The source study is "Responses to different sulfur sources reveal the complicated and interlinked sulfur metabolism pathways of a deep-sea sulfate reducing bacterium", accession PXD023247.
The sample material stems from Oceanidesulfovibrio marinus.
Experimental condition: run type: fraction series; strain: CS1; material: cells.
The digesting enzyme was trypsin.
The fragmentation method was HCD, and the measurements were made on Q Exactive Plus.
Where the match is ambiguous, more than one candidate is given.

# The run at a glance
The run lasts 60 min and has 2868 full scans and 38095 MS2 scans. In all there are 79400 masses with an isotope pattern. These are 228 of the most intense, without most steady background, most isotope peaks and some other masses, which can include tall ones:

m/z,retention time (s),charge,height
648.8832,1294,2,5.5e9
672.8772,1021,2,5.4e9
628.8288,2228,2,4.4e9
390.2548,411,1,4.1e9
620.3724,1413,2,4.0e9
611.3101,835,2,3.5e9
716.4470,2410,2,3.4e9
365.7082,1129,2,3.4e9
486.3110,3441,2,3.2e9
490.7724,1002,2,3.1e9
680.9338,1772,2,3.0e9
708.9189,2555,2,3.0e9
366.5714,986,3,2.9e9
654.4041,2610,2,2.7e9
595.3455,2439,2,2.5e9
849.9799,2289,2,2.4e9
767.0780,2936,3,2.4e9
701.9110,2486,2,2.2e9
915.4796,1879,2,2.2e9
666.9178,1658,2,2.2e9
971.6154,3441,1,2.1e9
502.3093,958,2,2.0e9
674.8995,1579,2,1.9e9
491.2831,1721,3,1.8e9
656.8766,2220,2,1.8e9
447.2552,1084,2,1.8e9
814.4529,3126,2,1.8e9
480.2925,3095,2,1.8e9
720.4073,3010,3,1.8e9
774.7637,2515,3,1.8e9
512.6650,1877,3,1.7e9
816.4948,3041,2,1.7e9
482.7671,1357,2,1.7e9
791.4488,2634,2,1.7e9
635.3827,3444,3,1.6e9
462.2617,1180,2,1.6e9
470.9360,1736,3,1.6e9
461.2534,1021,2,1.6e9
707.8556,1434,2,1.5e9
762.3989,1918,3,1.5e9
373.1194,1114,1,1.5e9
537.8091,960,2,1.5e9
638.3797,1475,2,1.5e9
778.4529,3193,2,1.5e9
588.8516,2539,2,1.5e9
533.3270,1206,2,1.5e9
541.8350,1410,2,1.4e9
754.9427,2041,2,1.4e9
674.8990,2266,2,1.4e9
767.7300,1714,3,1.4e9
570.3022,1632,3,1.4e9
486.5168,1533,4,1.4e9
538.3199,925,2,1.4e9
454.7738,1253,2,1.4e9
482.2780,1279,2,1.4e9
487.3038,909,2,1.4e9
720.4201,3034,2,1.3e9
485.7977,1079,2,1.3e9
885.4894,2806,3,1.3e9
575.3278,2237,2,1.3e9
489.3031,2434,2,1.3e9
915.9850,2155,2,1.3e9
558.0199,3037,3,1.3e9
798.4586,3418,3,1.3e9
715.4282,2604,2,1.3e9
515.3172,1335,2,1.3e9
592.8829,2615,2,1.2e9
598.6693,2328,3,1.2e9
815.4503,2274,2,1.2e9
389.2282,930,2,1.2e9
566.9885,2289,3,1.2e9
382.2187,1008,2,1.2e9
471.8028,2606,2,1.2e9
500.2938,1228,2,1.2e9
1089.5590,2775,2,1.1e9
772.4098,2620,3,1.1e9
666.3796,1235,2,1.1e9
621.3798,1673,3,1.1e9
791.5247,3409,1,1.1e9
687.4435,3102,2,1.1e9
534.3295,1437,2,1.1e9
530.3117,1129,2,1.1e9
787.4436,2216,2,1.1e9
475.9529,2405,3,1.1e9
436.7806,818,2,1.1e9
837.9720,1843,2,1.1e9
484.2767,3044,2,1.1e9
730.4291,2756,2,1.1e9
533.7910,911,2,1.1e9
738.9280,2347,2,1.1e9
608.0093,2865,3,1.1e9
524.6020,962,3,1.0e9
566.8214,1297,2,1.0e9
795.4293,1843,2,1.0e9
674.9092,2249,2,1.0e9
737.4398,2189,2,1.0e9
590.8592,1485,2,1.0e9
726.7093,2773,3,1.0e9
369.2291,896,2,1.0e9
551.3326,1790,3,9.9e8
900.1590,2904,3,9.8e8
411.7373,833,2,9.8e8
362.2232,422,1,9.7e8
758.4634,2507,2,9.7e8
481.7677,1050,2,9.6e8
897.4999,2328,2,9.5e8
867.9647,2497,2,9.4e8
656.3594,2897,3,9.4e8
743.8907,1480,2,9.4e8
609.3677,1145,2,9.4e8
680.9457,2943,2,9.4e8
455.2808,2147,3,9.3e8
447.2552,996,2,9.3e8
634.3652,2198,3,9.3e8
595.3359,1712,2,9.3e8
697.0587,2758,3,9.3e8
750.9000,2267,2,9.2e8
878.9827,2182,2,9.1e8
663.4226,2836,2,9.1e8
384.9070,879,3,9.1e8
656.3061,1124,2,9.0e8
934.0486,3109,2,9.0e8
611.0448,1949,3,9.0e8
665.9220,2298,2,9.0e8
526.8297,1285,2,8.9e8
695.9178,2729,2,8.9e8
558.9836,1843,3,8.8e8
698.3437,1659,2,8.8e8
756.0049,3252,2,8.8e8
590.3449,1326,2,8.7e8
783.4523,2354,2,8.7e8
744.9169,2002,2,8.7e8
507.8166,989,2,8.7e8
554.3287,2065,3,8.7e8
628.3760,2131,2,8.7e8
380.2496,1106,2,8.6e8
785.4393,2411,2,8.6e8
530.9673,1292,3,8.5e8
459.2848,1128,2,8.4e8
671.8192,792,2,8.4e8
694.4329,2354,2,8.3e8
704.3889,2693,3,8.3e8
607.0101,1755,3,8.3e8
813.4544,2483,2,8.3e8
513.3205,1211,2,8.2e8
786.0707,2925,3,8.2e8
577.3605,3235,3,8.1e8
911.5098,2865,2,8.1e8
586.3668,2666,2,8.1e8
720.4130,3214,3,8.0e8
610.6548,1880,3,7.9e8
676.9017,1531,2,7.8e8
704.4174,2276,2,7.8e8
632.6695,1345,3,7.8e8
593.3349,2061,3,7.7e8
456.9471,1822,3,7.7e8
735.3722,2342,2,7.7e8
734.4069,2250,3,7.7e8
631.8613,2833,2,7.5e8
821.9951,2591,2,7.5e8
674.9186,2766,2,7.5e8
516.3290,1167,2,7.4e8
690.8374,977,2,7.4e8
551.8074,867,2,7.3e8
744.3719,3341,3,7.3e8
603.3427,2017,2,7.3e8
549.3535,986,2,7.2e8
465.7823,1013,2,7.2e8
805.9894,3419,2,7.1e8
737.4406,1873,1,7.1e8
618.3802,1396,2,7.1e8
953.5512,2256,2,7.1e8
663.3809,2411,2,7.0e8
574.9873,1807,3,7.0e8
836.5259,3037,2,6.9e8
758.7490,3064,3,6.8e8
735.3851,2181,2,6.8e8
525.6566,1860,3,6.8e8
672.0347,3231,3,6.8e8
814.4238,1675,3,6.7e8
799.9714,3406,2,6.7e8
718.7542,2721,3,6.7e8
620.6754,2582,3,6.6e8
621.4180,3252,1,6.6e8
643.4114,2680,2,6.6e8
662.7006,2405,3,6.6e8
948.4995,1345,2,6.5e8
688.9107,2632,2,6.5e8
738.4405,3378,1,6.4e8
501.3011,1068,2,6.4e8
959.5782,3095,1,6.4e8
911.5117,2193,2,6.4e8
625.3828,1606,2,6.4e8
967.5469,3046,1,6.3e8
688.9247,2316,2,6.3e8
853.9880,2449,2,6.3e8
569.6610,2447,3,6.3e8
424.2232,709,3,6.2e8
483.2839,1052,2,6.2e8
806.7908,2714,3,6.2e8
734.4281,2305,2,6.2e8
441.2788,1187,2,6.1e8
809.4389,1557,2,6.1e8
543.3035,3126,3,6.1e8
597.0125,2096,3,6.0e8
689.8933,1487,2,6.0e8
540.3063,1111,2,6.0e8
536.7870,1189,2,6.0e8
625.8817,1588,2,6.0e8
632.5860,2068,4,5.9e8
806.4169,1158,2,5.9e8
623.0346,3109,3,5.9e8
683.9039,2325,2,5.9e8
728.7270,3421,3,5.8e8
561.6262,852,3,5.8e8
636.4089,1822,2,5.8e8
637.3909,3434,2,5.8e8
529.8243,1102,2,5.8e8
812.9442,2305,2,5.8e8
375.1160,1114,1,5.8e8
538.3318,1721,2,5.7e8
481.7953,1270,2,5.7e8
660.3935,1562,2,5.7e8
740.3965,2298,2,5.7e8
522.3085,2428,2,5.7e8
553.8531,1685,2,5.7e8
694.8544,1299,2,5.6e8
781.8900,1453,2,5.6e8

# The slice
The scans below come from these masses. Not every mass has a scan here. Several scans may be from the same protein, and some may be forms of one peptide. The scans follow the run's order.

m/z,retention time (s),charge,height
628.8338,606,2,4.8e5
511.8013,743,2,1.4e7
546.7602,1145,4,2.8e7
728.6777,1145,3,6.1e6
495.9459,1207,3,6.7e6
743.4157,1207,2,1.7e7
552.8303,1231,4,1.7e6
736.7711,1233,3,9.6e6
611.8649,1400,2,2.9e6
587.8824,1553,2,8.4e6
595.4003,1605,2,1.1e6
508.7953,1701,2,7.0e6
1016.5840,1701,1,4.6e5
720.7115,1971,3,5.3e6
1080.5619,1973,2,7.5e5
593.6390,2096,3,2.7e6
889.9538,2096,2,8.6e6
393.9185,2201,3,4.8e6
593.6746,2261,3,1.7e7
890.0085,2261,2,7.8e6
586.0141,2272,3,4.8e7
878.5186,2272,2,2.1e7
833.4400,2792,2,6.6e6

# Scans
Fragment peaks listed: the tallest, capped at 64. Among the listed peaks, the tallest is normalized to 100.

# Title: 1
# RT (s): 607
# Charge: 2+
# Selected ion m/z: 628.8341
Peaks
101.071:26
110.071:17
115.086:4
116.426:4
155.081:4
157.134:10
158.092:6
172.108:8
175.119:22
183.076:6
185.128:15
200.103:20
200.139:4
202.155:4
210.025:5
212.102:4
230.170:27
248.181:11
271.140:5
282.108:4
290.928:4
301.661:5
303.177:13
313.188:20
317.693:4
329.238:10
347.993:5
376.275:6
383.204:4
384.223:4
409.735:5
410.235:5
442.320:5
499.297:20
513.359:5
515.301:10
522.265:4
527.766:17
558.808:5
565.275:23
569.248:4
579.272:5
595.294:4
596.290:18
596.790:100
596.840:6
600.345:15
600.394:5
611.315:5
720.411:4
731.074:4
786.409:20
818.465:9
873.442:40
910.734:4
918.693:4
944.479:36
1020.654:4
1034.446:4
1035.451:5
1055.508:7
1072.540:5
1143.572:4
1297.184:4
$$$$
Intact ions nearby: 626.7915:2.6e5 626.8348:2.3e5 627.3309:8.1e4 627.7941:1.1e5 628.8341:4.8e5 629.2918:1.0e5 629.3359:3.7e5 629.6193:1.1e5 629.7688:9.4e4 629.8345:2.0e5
Plausible peptides:
1. IAQASGETPAGVR, 0.99
From: Nodulation protein B (E8L03_01855, A0ABX6NCE9)
Fragment matches:
175.119: y1
499.297: y5
600.345: y6
786.409: y8
873.442: y9
944.479: y10
1072.540: y11
1143.572: y12
185.128: b2
313.188: b3
384.223: b4
158.092: y1-NH3
1055.508: y11-NH3
527.766: y11-H2O²⁺
157.134: a2
271.140: int AQA
101.071: imm. Q

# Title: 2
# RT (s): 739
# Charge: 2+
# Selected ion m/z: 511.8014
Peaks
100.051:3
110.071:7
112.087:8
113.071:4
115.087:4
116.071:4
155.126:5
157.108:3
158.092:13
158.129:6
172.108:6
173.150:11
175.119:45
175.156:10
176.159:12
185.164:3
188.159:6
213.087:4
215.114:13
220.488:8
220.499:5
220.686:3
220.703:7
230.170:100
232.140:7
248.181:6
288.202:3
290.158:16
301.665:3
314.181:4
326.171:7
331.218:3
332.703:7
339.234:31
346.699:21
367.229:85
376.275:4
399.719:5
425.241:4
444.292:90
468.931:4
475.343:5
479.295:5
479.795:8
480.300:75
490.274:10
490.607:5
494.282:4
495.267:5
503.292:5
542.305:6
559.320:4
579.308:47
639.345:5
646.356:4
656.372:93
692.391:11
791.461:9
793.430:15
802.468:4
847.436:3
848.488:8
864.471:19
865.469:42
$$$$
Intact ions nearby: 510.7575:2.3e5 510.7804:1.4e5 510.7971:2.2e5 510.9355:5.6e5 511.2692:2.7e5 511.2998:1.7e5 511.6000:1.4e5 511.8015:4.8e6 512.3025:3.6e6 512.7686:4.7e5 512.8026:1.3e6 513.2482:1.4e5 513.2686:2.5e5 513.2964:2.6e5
Plausible peptides:
1. [+229.1629]-HPDLVGR, 0.99
From: Alpha/beta fold hydrolase (E8L03_13300, A0ABX6NHZ4)
Fragment matches:
175.119: y1
232.140: y2
444.292: y4
559.320: y5
656.372: y6
367.229: b1
579.308: b3
692.391: b4
346.699: b4²⁺
791.461: b5
848.488: b6
157.108: y1-H2O
158.092: y1-NH3
215.114: y2-NH3
314.181: y3-NH3
639.345: y6-NH3
339.234: a1
503.292: precursor-NH3²⁺
213.087: int PD
326.171: int PDL
425.241: int PDLV
110.071: imm. H
112.087: imm. R-NH3
230.170: intact tag

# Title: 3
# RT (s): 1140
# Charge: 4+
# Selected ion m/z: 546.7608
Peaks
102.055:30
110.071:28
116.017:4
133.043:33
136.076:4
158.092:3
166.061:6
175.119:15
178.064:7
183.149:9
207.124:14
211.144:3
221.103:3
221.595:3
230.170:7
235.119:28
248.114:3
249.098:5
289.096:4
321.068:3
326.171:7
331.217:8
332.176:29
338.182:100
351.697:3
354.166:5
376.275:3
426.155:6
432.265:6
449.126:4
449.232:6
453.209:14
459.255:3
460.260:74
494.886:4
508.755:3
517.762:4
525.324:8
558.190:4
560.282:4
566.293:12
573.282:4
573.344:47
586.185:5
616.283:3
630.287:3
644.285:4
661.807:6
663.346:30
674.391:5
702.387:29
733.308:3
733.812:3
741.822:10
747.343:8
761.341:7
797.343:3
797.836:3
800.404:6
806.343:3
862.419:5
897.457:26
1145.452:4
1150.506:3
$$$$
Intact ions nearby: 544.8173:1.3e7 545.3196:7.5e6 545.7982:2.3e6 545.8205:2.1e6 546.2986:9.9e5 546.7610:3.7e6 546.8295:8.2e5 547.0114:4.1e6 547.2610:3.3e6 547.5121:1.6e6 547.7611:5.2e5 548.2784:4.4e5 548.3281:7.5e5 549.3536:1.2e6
Plausible peptides:
1. [+229.1629]-TELEC[+57.0215]C[+57.0215]QHPHPLDYR, 0.99
From: N-acyl homoserine lactonase family protein (DQK91_05165, A0A6P1ZP11)
Fragment matches:
175.119: y1
338.182: y2
453.209: y3
566.293: y4
663.346: y5
332.176: y5²⁺
800.404: y6
897.457: y7
449.232: y7²⁺
517.762: y8²⁺
661.807: y10²⁺
741.822: y11²⁺
494.886: y11³⁺
806.343: y12²⁺
331.217: b1
460.260: b2
573.344: b3
702.387: b4
862.419: b5
1150.506: b7
644.285: b8²⁺
761.341: b10²⁺
616.283: b13³⁺
158.092: y1-NH3
508.755: y8-H2O²⁺
573.282: y9-NH3²⁺
733.308: y11-NH3²⁺
797.343: y12-H2O²⁺
797.836: y12-NH3²⁺
432.265: a2
674.391: a4
183.149: int PL-CO
207.124: int HP-CO
211.144: int PL
235.119: int HP
289.096: int C[+57.0215]Q
321.068: int C[+57.0215]C[+57.0215]
326.171: int PLD
426.155: int C[+57.0215]QH
449.126: int C[+57.0215]C[+57.0215]Q
560.282: int PHPLD
586.185: int C[+57.0215]C[+57.0215]QH
102.055: imm. E
110.071: imm. H
133.043: imm. C(cam)
136.076: imm. Y
230.170: intact tag
733.812: y11-NH3²⁺+i

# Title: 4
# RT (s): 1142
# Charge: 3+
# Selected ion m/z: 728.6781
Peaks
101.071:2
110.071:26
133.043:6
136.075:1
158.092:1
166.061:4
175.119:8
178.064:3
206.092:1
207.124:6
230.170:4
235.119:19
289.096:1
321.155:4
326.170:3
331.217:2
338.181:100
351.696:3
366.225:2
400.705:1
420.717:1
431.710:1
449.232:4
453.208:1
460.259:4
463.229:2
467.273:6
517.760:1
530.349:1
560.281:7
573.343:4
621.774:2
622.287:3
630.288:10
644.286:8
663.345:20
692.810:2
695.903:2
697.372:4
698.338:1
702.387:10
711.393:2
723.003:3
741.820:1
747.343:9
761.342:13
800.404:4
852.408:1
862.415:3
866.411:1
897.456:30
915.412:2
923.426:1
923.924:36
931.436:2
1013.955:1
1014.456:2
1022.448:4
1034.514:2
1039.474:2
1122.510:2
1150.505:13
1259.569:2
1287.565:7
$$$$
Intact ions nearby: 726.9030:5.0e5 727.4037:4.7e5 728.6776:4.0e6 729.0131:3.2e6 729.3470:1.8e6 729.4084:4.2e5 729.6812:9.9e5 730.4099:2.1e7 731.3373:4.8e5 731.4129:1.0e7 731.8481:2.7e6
The same neutral mass as scan 3, at another charge and at about the same time. The peaks in common include scan 3's y2, y3, y5, y6, y7, y7²⁺, y8²⁺ and y11²⁺.
Plausible peptides:
1. [+229.1629]-TELEC[+57.0215]C[+57.0215]QHPHPLDYR, 0.99
From: N-acyl homoserine lactonase family protein (DQK91_05165, A0A6P1ZP11)
Fragment matches:
175.119: y1
338.181: y2
453.208: y3
663.345: y5
800.404: y6
400.705: y6²⁺
897.456: y7
449.232: y7²⁺
1034.514: y8
517.760: y8²⁺
741.820: y11²⁺
331.217: b1
460.259: b2
573.343: b3
702.387: b4
862.415: b5
1022.448: b6
1150.505: b7
1287.565: b8
644.286: b8²⁺
692.810: b9²⁺
761.342: b10²⁺
866.411: b12²⁺
923.924: b13²⁺
158.092: y1-NH3
321.155: y2-NH3
915.412: b13-NH3²⁺
1122.510: a7
1259.569: a8
723.003: precursor-NH3³⁺
207.124: int HP-CO
235.119: int HP
289.096: int C[+57.0215]Q
326.170: int PLD
463.229: int HPLD
560.281: int PHPLD
101.071: imm. Q
110.071: imm. H
133.043: imm. C(cam)
136.075: imm. Y
230.170: intact tag

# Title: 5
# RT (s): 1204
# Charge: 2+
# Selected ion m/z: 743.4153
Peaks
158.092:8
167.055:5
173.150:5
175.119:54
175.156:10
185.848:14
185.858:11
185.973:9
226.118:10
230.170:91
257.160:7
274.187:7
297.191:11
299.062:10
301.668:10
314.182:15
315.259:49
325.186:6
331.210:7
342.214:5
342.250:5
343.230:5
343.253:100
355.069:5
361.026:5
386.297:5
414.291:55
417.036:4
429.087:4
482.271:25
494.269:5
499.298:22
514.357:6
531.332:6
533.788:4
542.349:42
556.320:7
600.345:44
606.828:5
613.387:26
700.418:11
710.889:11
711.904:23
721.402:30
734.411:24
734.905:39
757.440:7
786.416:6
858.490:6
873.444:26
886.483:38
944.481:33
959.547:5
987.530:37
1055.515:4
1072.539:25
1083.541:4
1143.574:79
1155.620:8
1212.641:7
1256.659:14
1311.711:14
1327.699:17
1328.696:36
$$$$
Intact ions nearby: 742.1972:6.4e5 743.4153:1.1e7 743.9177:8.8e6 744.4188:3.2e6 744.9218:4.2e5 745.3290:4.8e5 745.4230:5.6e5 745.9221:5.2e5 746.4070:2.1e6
Compared with scan 1, the neutral mass is about 229.16 Da heavier. Shared peaks include that scan's y1, y5, y6, y8, y9, y10, y11 and y12. Moved by the same mass: that scan's b2 to 414.291, b3 to 542.349, b4 to 613.387.
Plausible peptides:
1. [+229.1629]-IAQASGETPAGVR, 0.99
From: Nodulation protein B (E8L03_01855, A0ABX6NCE9)
Fragment matches:
175.119: y1
274.187: y2
331.210: y3
499.298: y5
600.345: y6
786.416: y8
873.444: y9
944.481: y10
1072.539: y11
1143.574: y12
343.253: b1
414.291: b2
542.349: b3
613.387: b4
700.418: b5
757.440: b6
886.483: b7
987.530: b8
1155.620: b10
1212.641: b11
1311.711: b12
158.092: y1-NH3
257.160: y2-NH3
314.182: y3-NH3
482.271: y5-NH3
1055.515: y11-NH3
315.259: a1
386.297: a2
514.357: a3
858.490: a7
734.411: precursor-H2O²⁺
734.905: precursor-NH3²⁺
226.118: int PAG
325.186: int PAGV
230.170: intact tag

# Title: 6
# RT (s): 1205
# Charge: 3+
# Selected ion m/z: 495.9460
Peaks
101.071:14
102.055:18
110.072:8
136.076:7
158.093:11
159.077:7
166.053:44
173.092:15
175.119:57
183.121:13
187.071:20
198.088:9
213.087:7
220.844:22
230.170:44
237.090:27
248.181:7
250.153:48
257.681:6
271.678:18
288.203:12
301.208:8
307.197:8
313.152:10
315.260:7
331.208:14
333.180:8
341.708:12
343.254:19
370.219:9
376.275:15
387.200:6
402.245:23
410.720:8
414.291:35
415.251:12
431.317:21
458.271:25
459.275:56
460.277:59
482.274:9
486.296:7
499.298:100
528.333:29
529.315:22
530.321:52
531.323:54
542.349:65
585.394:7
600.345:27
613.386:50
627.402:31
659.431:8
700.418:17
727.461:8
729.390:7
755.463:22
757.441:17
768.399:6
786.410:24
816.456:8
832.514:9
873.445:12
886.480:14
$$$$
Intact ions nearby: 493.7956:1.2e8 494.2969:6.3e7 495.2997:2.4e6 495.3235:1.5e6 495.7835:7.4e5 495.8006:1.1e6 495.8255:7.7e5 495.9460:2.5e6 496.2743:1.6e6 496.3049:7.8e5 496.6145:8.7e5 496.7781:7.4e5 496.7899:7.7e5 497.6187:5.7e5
The same neutral mass as scan 5, in a different charge state and at about the same time. Shared peaks include that scan's b6, b7, y1, y3, y5, y6, y8 and y9.
Plausible peptides:
1. [+229.1629]-IAQASGETPAGVR, 0.99
From: Nodulation protein B (E8L03_01855, A0ABX6NCE9)
Fragment matches:
175.119: y1
331.208: y3
402.245: y4
499.298: y5
250.153: y5²⁺
600.345: y6
729.390: y7
786.410: y8
873.445: y9
343.254: b1
414.291: b2
542.349: b3
613.386: b4
700.418: b5
757.441: b6
886.480: b7
158.093: y1-NH3
482.274: y5-NH3
768.399: y8-H2O
315.260: a1
585.394: a4
159.077: int AS
187.071: int GE
101.071: imm. Q
102.055: imm. E
230.170: intact tag

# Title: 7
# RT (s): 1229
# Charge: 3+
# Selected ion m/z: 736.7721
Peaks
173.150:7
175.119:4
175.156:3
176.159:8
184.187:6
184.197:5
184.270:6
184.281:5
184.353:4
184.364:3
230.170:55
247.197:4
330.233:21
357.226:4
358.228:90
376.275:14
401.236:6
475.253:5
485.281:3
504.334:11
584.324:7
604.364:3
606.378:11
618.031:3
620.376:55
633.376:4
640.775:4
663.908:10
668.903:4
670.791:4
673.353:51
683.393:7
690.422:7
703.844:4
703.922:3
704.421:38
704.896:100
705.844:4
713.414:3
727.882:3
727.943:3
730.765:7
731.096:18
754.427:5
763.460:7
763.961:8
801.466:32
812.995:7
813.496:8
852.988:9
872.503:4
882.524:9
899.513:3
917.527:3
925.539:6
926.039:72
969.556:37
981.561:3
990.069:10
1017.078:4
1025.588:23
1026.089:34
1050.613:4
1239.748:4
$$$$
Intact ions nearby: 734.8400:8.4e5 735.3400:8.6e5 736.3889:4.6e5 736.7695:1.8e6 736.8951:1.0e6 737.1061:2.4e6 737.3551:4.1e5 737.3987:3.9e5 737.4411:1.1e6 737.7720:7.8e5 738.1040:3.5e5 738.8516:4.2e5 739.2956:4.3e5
Plausible peptides:
1. [+229.1629]-QPEVAQK[+229.1629]PAPAEQK[+229.1629], 0.99
From: TolA protein (E8L03_06080, A0ABX6NFF7)
Fragment matches:
376.275: y1
504.334: y2
633.376: y3
801.466: y5
401.236: y5²⁺
872.503: y6
969.556: y7
485.281: y7²⁺
663.908: y8²⁺
727.943: y9²⁺
763.460: y10²⁺
812.995: y11²⁺
926.039: y13²⁺
358.228: b1
584.324: b3
683.393: b4
754.427: b5
1239.748: b7
620.376: b7²⁺
668.903: b8²⁺
852.988: b12²⁺
917.527: y13-NH3²⁺
330.233: a1
730.765: precursor-H2O³⁺
731.096: precursor-NH3³⁺
882.524: int PEVAQK[+229.1629]
230.170: intact tag
763.961: y10²⁺+i
813.496: y11²⁺+i

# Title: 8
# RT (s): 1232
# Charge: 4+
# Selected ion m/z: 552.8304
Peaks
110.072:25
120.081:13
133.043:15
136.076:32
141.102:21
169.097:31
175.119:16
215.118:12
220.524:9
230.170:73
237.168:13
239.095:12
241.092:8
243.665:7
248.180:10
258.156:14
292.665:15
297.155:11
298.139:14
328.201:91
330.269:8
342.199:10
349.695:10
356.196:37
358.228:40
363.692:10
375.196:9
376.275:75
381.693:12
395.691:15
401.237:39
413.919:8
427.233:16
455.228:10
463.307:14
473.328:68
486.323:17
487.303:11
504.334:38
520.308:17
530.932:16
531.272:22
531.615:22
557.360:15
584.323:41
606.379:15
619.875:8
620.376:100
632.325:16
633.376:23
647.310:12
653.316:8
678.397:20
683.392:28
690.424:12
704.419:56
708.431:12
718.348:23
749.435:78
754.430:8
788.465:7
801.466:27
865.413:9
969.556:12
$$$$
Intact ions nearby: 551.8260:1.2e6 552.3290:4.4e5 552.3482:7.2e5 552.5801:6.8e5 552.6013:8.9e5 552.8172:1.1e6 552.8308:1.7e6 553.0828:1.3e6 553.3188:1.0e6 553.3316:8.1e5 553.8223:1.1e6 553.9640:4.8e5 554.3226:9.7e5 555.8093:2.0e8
Same neutral mass as scan 7, at another charge and at about the same time. The peaks in common include that scan's b5, b7²⁺, y1, y2, y3, y5, y5²⁺ and y7.
Plausible peptides:
1. [+229.1629]-QPEVAQK[+229.1629]PAPAEQK[+229.1629], 0.99
From: TolA protein (E8L03_06080, A0ABX6NFF7)
Fragment matches:
376.275: y1
504.334: y2
633.376: y3
704.419: y4
801.466: y5
401.237: y5²⁺
969.556: y7
358.228: b1
584.323: b3
683.392: b4
754.430: b5
620.376: b7²⁺
788.465: b11²⁺
486.323: y2-H2O
487.303: y2-NH3
298.139: int PAE
557.360: int AQK[+229.1629]
230.170: intact tag
Probable second peptide in the scan: [+229.1629]-EFM[+15.9949]HFASEQQR, 3+, precursor 552.27. Ions: y1 175.119, y5 647.310, b3 653.316, y6 718.348, y7 865.413

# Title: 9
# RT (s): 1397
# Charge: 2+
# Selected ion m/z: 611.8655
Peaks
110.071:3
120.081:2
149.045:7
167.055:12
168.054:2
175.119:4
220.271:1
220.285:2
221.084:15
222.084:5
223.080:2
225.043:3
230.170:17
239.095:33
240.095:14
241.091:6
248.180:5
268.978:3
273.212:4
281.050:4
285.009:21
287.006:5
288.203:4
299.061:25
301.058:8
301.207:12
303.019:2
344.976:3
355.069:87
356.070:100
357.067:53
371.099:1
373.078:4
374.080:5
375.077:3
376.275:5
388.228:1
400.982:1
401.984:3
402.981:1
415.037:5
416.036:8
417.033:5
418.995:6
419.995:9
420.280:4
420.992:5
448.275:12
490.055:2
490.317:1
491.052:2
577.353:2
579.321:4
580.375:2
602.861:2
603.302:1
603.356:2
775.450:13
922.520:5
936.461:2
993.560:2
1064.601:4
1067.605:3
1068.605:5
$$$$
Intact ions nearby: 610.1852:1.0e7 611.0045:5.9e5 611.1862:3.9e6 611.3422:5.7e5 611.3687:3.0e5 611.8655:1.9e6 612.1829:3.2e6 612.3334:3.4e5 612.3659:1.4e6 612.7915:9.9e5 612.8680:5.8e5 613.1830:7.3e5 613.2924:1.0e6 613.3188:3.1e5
Plausible peptides:
1. [+229.1629]-AFPTSNK[+229.1629], 0.70
From: N-acetylmuramoyl-L-alanine amidase (DQK91_03325, A0A6P1ZKT7), if the peptide is right
Fragment matches:
376.275: y1
490.317: y2
577.353: y3
775.450: y5
388.228: y5²⁺
922.520: y6
301.207: b1
448.275: b2
273.212: a1
420.280: a2
602.861: precursor-H2O²⁺
120.081: imm. F
230.170: intact tag

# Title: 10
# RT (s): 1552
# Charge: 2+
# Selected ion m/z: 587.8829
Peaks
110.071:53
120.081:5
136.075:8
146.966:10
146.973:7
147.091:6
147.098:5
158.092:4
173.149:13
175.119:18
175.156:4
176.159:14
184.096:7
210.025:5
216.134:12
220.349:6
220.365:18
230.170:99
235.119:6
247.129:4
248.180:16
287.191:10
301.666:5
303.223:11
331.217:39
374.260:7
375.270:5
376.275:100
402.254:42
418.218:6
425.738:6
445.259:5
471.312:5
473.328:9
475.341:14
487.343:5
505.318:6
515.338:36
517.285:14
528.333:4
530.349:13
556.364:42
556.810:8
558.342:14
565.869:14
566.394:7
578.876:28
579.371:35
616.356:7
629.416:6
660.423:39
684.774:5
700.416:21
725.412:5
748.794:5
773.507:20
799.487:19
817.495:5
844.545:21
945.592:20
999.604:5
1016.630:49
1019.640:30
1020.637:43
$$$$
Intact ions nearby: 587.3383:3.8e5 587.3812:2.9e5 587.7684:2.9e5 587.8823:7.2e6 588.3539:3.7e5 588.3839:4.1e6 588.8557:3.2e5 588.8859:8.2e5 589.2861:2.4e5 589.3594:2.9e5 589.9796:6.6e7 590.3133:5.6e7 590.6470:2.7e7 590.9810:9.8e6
Plausible peptides:
1. [+229.1629]-TALANVK[+229.1629], 0.98
From: N-acetylmuramoyl-L-alanine amidase (DQK91_03325, A0A6P1ZKT7)
Fragment matches:
376.275: y1
475.341: y2
660.423: y4
773.507: y5
844.545: y6
331.217: b1
402.254: b2
515.338: b3
700.416: b5
799.487: b6
303.223: a1
374.260: a2
487.343: a3
578.876: precursor-H2O²⁺
579.371: precursor-NH3²⁺
230.170: intact tag

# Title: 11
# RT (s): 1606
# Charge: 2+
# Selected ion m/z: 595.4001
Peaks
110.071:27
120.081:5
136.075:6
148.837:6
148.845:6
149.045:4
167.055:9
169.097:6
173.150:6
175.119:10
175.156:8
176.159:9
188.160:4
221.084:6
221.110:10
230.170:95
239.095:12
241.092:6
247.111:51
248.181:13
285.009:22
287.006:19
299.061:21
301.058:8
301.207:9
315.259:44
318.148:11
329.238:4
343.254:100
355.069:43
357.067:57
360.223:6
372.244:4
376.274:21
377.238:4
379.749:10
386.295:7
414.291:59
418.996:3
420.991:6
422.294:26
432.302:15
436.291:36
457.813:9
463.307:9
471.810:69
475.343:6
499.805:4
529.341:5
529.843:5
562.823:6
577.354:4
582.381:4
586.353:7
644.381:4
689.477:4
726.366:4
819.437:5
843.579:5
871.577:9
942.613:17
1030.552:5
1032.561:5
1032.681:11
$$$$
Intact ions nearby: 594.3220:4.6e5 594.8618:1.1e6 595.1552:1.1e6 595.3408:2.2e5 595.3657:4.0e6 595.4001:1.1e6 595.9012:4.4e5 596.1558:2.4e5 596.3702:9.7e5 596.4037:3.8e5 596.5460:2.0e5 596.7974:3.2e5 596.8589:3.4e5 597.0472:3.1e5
Plausible peptides:
1. [+229.1629]-AISTLVK[+229.1629], 0.98
From: Alpha/beta fold hydrolase (E8L03_13300, A0ABX6NHZ4)
Fragment matches:
376.274: y1
475.343: y2
689.477: y4
301.207: b1
414.291: b2
379.749: y5-H2O²⁺
871.577: y6-H2O
436.291: y6-H2O²⁺
386.295: a2
230.170: intact tag

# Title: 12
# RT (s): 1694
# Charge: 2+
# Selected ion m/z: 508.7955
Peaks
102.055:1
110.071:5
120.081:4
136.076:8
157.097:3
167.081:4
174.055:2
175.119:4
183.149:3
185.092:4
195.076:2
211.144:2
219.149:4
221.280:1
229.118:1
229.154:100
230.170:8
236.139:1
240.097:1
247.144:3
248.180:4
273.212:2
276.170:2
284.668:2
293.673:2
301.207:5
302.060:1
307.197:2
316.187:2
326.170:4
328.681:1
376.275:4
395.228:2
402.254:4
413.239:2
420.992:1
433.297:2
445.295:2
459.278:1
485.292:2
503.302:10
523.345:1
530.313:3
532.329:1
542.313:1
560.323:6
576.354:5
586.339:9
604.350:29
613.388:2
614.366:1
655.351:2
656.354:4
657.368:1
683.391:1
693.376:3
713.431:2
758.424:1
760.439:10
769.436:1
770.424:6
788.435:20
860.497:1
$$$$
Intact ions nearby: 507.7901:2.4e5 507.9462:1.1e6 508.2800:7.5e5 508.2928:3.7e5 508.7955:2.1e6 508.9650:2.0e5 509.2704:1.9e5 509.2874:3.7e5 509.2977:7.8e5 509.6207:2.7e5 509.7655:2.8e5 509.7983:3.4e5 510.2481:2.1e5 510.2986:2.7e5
Plausible peptides:
1. [+229.1629]-ATTTPSPL, 0.99
From: TolA protein (E8L03_06080, A0ABX6NFF7)
Fragment matches:
229.154: y2
316.187: y3
413.239: y4
301.207: b1
402.254: b2
503.302: b3
604.350: b4
788.435: b6
211.144: y2-H2O
395.228: y4-H2O
485.292: b3-H2O
586.339: b4-H2O
683.391: b5-H2O
770.424: b6-H2O
273.212: a1
576.354: a4
760.439: a6
157.097: int PS-CO
167.081: int PS-H2O
185.092: int PS
230.170: intact tag

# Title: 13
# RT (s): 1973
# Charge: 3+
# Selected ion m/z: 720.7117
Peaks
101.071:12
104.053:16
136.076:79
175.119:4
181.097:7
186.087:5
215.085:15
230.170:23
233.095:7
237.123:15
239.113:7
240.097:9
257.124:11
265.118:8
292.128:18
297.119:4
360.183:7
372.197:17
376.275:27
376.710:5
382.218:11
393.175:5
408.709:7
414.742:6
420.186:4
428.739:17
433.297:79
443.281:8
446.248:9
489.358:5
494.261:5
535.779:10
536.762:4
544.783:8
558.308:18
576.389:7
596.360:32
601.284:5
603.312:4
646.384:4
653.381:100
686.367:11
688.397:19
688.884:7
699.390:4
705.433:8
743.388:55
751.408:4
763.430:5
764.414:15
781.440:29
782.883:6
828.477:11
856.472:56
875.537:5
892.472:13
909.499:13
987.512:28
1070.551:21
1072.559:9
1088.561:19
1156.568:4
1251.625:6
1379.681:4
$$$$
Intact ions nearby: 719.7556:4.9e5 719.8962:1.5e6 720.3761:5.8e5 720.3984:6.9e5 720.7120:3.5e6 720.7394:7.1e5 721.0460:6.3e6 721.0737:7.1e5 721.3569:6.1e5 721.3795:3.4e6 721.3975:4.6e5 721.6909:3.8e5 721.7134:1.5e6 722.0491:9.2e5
Plausible peptides:
1. [+229.1629]-NVDQGIMTYQQGYGK[+229.1629], 0.99
From: N-acyl homoserine lactonase family protein (DQK91_05165, A0A6P1ZP11)
Fragment matches:
376.275: y1
433.297: y2
596.360: y3
653.381: y4
781.440: y5
909.499: y6
1072.559: y7
443.281: b2
558.308: b3
686.367: b4
743.388: b5
856.472: b6
987.512: b7
1088.561: b8
1251.625: b9
1379.681: b10
764.414: y5-NH3
892.472: y6-NH3
1070.551: b8-H2O
828.477: a6
186.087: int QG
215.085: int MT-H2O
233.095: int MT
237.123: int TY-CO
257.124: int QQ
265.118: int TY
292.128: int YQ
393.175: int TYQ
420.186: int YQQ
101.071: imm. Q
104.053: imm. M
136.076: imm. Y
230.170: intact tag

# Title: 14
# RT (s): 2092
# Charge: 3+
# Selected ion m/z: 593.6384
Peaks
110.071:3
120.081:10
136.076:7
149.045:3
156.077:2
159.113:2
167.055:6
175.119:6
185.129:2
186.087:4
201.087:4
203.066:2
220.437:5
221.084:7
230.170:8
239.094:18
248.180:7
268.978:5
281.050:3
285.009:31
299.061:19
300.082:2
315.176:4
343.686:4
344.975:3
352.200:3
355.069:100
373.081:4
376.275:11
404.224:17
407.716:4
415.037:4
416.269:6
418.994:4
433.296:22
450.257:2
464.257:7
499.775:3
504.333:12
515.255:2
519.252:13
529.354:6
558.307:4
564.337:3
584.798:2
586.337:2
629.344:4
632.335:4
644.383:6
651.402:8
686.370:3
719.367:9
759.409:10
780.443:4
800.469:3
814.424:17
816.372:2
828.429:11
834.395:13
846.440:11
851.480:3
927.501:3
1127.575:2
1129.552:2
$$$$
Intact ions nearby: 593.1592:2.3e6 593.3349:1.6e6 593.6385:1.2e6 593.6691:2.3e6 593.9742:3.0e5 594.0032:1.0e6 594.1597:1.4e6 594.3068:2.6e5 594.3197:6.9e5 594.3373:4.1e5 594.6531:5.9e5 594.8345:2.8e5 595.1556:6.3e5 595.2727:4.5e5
Plausible peptides:
1. [+229.1629]-SVLDDSVDSLDGATR, 0.99
From: Uncharacterized protein (DQK91_01145, A0A6P1ZLA3)
Fragment matches:
175.119: y1
404.224: y4
519.252: y5
632.335: y6
719.367: y7
834.395: y8
416.269: b2
529.354: b3
644.383: b4
759.409: b5
846.440: b6
828.429: b6-H2O
927.501: b7-H2O
1129.552: b9-H2O
230.170: intact tag
Probable second peptide in the scan: [+229.1629]-AEQAGQIAEFAGK[+229.1629], 3+, precursor 593.34. Ions: y1 376.275, y2 433.296, y3 504.333, b3 558.307, b4 629.344, y4 651.402, b5 686.370, y5 780.443, b6 814.424, y6 851.480

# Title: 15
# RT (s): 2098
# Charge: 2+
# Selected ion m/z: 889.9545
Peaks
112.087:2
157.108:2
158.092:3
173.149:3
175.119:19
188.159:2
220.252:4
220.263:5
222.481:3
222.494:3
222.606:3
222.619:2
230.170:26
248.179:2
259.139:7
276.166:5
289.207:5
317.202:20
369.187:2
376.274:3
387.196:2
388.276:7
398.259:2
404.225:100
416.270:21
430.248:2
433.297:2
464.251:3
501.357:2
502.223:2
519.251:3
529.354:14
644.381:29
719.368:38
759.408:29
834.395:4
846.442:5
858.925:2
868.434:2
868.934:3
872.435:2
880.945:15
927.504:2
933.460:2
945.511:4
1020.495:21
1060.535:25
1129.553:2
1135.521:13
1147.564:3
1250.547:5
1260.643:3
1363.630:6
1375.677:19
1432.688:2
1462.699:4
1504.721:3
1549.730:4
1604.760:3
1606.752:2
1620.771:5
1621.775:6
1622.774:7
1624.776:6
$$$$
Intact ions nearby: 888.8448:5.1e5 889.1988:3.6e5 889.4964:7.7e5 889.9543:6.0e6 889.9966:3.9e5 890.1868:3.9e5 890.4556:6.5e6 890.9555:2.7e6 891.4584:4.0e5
Same neutral mass as scan 14, in a different charge state and at about the same time. The peaks in common include scan 14's b4, b5, b6, y1, y4, y5, y7 and y8.
Plausible peptides:
1. [+229.1629]-SVLDDSVDSLDGATR, 0.99
From: Uncharacterized protein (DQK91_01145, A0A6P1ZLA3)
Fragment matches:
175.119: y1
276.166: y2
404.225: y4
519.251: y5
719.368: y7
834.395: y8
933.460: y9
1020.495: y10
1135.521: y11
1250.547: y12
1363.630: y13
1462.699: y14
317.202: b1
416.270: b2
529.354: b3
644.381: b4
759.408: b5
846.442: b6
945.511: b7
1060.535: b8
1147.564: b9
1260.643: b10
1375.677: b11
1432.688: b12
157.108: y1-H2O
158.092: y1-NH3
259.139: y2-NH3
387.196: y4-NH3
502.223: y5-NH3
398.259: b2-H2O
927.504: b7-H2O
1129.553: b9-H2O
289.207: a1
388.276: a2
501.357: a3
880.945: precursor-H2O²⁺
112.087: imm. R-NH3
230.170: intact tag

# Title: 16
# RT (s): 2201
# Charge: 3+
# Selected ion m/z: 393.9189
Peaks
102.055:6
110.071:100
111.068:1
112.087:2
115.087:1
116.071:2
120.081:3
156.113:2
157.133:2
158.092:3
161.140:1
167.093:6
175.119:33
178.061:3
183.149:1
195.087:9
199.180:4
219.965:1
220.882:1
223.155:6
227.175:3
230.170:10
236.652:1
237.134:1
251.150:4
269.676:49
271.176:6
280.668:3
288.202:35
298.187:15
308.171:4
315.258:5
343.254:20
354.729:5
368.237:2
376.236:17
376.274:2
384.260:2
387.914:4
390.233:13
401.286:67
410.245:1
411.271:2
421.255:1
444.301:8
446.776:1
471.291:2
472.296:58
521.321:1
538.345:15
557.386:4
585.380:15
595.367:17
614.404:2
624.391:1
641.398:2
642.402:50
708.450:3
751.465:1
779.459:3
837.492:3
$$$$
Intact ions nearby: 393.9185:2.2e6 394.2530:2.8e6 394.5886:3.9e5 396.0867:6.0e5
Plausible peptides:
1. [+229.1629]-LELGHILR, 0.99
From: Uncharacterized protein (DQK91_06890, A0A6P1ZMG1)
Fragment matches:
175.119: y1
288.202: y2
401.286: y3
538.345: y4
269.676: y4²⁺
595.367: y5
298.187: y5²⁺
708.450: y6
354.729: y6²⁺
837.492: y7
343.254: b1
472.296: b2
585.380: b3
642.402: b4
779.459: b5
390.233: b5²⁺
446.776: b6²⁺
158.092: y1-NH3
271.176: y2-NH3
384.260: y3-NH3
521.321: y4-NH3
410.245: y7-H2O²⁺
624.391: b4-H2O
315.258: a1
444.301: a2
557.386: a3
614.404: a4
751.465: a5
387.914: precursor-H2O³⁺
167.093: int GH-CO
195.087: int GH
199.180: int IL-CO
223.155: int HI-CO
227.175: int IL
251.150: int HI
308.171: int LGH
421.255: int LGHI
102.055: imm. E
110.071: imm. H
112.087: imm. R-NH3
230.170: intact tag

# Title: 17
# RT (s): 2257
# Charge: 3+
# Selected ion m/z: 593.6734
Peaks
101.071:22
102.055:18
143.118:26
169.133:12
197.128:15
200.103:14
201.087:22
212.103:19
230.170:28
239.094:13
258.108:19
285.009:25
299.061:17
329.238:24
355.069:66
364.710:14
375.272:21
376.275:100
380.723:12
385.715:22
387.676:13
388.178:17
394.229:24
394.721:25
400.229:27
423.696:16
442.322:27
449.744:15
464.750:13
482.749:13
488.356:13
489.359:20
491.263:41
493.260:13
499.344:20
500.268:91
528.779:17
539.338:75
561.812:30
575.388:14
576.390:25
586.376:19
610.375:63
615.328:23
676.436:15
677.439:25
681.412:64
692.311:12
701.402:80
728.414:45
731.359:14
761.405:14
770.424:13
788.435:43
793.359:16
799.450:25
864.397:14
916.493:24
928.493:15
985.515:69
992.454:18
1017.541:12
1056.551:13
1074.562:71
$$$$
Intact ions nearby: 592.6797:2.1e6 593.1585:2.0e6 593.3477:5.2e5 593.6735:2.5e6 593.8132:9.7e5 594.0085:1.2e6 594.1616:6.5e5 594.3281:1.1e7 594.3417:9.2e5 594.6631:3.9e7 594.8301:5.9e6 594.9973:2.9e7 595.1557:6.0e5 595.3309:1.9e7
Plausible peptides:
1. [+229.1629]-QAEGLAEGIAAYK[+229.1629], 0.99
From: N-acetylmuramoyl-L-alanine amidase (DQK91_03325, A0A6P1ZKT7)
Fragment matches:
376.275: y1
539.338: y2
610.375: y3
681.412: y4
615.328: b4
728.414: b5
799.450: b6
928.493: b7
985.515: b8
258.108: int AEG
101.071: imm. Q
102.055: imm. E
230.170: intact tag
Probable second peptide in the scan: [+229.1629]-DTDMTAQLTSIK[+229.1629], 3+, precursor 594.66. Ions: y2 489.359, y3 576.390, y4 677.439, b4 692.311, b5 793.359, b6 864.397, b7 992.454

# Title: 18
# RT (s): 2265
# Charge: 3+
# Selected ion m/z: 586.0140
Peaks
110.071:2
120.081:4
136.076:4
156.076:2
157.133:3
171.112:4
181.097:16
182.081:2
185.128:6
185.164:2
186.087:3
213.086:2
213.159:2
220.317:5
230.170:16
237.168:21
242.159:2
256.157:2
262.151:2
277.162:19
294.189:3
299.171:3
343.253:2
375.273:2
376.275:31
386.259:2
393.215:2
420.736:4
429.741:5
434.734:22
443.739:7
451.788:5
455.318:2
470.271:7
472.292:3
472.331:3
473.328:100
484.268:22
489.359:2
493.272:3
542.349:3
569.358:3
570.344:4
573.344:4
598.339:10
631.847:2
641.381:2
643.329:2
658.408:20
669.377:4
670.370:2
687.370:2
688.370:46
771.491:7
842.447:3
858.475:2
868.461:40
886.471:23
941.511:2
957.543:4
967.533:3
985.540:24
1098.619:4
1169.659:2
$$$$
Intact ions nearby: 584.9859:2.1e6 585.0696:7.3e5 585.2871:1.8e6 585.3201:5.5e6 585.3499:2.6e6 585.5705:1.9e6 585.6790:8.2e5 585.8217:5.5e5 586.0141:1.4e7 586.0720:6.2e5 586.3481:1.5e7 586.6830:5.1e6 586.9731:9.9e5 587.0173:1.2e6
Plausible peptides:
1. [+229.1629]-LETDPTVLANPK[+229.1629], 0.99
From: TolA protein (E8L03_06080, A0ABX6NFF7)
Fragment matches:
376.275: y1
473.328: y2
237.168: y2²⁺
294.189: y3²⁺
658.408: y4
771.491: y5
343.253: b1
472.292: b2
573.344: b3
688.370: b4
886.471: b6
985.540: b7
1098.619: b8
1169.659: b9
455.318: y2-H2O
569.358: y3-H2O
570.344: y3-NH3
641.381: y4-NH3
868.461: b6-H2O
967.533: b7-H2O
858.475: a6
957.543: a7
157.133: int LA-CO
185.128: int LA
185.164: int VL-CO
186.087: int AN
213.086: int DP
213.159: int VL
299.171: int LAN
230.170: intact tag

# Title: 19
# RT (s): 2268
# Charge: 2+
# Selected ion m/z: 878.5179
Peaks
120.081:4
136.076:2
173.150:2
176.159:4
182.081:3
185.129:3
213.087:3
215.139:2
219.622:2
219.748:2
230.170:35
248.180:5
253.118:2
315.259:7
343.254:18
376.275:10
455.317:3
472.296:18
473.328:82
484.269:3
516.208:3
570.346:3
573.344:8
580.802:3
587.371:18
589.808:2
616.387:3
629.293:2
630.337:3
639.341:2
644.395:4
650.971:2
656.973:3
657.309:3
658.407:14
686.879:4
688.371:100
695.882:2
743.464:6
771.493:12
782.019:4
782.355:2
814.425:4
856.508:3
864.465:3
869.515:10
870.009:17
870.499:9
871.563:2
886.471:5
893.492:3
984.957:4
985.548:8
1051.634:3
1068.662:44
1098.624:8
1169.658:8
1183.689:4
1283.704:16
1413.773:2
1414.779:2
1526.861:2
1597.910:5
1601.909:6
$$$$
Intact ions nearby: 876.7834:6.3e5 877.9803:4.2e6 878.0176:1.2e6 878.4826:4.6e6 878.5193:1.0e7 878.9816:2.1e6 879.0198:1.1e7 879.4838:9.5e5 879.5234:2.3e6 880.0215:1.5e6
Same neutral mass as scan 18, at another charge and at about the same time. Shared peaks include that scan's b6, b7, b8, b9, y1, y2, y4 and y5.
Plausible peptides:
1. [+229.1629]-LETDPTVLANPK[+229.1629], 0.99
From: TolA protein (E8L03_06080, A0ABX6NFF7)
Fragment matches:
376.275: y1
473.328: y2
587.371: y3
658.407: y4
771.493: y5
1068.662: y8
1183.689: y9
1413.773: y11
343.254: b1
472.296: b2
573.344: b3
688.371: b4
886.471: b6
985.548: b7
1098.624: b8
1169.658: b9
1283.704: b10
455.317: y2-H2O
570.346: y3-NH3
1051.634: y8-NH3
315.259: a1
869.515: precursor-H2O²⁺
870.009: precursor-NH3²⁺
185.129: int LA
213.087: int DP
230.170: intact tag
1414.779: y11+i

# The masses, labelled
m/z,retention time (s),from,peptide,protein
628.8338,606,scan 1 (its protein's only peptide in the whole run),IAQASGETPAGVR,Nodulation protein B (A0ABX6NCE9) (rests on one peptide)
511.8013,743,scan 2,[+229.1629]-HPDLVGR,Alpha/beta fold hydrolase (A0ABX6NHZ4)
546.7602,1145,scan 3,[+229.1629]-TELEC[+57.0215]C[+57.0215]QHPHPLDYR,N-acyl homoserine lactonase family protein (A0A6P1ZP11)
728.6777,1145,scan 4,[+229.1629]-TELEC[+57.0215]C[+57.0215]QHPHPLDYR,N-acyl homoserine lactonase family protein (A0A6P1ZP11)
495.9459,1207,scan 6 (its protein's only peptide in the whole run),[+229.1629]-IAQASGETPAGVR,Nodulation protein B (A0ABX6NCE9) (rests on one peptide)
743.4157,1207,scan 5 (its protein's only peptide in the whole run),[+229.1629]-IAQASGETPAGVR,Nodulation protein B (A0ABX6NCE9) (rests on one peptide)
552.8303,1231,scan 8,[+229.1629]-QPEVAQK[+229.1629]PAPAEQK[+229.1629],TolA protein (A0ABX6NFF7)
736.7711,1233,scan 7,[+229.1629]-QPEVAQK[+229.1629]PAPAEQK[+229.1629],TolA protein (A0ABX6NFF7)
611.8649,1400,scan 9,[+229.1629]-AFPTSNK[+229.1629] (uncertain),"N-acetylmuramoyl-L-alanine amidase (A0A6P1ZKT7), if the peptide is right"
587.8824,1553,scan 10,[+229.1629]-TALANVK[+229.1629],N-acetylmuramoyl-L-alanine amidase (A0A6P1ZKT7)
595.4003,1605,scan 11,[+229.1629]-AISTLVK[+229.1629],Alpha/beta fold hydrolase (A0ABX6NHZ4)
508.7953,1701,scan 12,[+229.1629]-ATTTPSPL,TolA protein (A0ABX6NFF7)
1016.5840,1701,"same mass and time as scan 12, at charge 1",[+229.1629]-ATTTPSPL,TolA protein (A0ABX6NFF7)
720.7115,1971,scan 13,[+229.1629]-NVDQGIMTYQQGYGK[+229.1629],N-acyl homoserine lactonase family protein (A0A6P1ZP11)
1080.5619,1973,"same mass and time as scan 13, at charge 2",[+229.1629]-NVDQGIMTYQQGYGK[+229.1629],N-acyl homoserine lactonase family protein (A0A6P1ZP11)
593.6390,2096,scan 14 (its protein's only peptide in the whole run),[+229.1629]-SVLDDSVDSLDGATR,Uncharacterized protein (A0A6P1ZLA3) (rests on one peptide)
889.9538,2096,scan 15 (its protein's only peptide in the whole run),[+229.1629]-SVLDDSVDSLDGATR,Uncharacterized protein (A0A6P1ZLA3) (rests on one peptide)
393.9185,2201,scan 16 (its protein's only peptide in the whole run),[+229.1629]-LELGHILR,Uncharacterized protein (A0A6P1ZMG1) (rests on one peptide)
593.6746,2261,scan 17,[+229.1629]-QAEGLAEGIAAYK[+229.1629],N-acetylmuramoyl-L-alanine amidase (A0A6P1ZKT7)
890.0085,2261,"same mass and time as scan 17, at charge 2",[+229.1629]-QAEGLAEGIAAYK[+229.1629],N-acetylmuramoyl-L-alanine amidase (A0A6P1ZKT7)
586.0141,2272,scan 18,[+229.1629]-LETDPTVLANPK[+229.1629],TolA protein (A0ABX6NFF7)
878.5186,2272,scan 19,[+229.1629]-LETDPTVLANPK[+229.1629],TolA protein (A0ABX6NFF7)
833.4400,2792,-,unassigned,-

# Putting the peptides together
- Scans 2 and 11: 2 peptides of Alpha/beta fold hydrolase (E8L03_13300, A0ABX6NHZ4). These scans cover residues 106-112 and 129-135 of its 264 residues.
- Scans 3, 4 and 13: 2 peptides of N-acyl homoserine lactonase family protein (DQK91_05165, A0A6P1ZP11). These scans cover residues 14-28 and 118-132 of its 241 residues.
- Scans 7, 8, 12, 18 and 19: 3 peptides of TolA protein (E8L03_06080, A0ABX6NFF7). These scans cover residues 7-14, 227-240 and 266-277 of its 390 residues.
- Scans 10 and 17: 2 peptides of N-acetylmuramoyl-L-alanine amidase (DQK91_03325, A0A6P1ZKT7). These scans cover residues 486-492 and 628-640 of its 649 residues. Scan 9 may belong here too.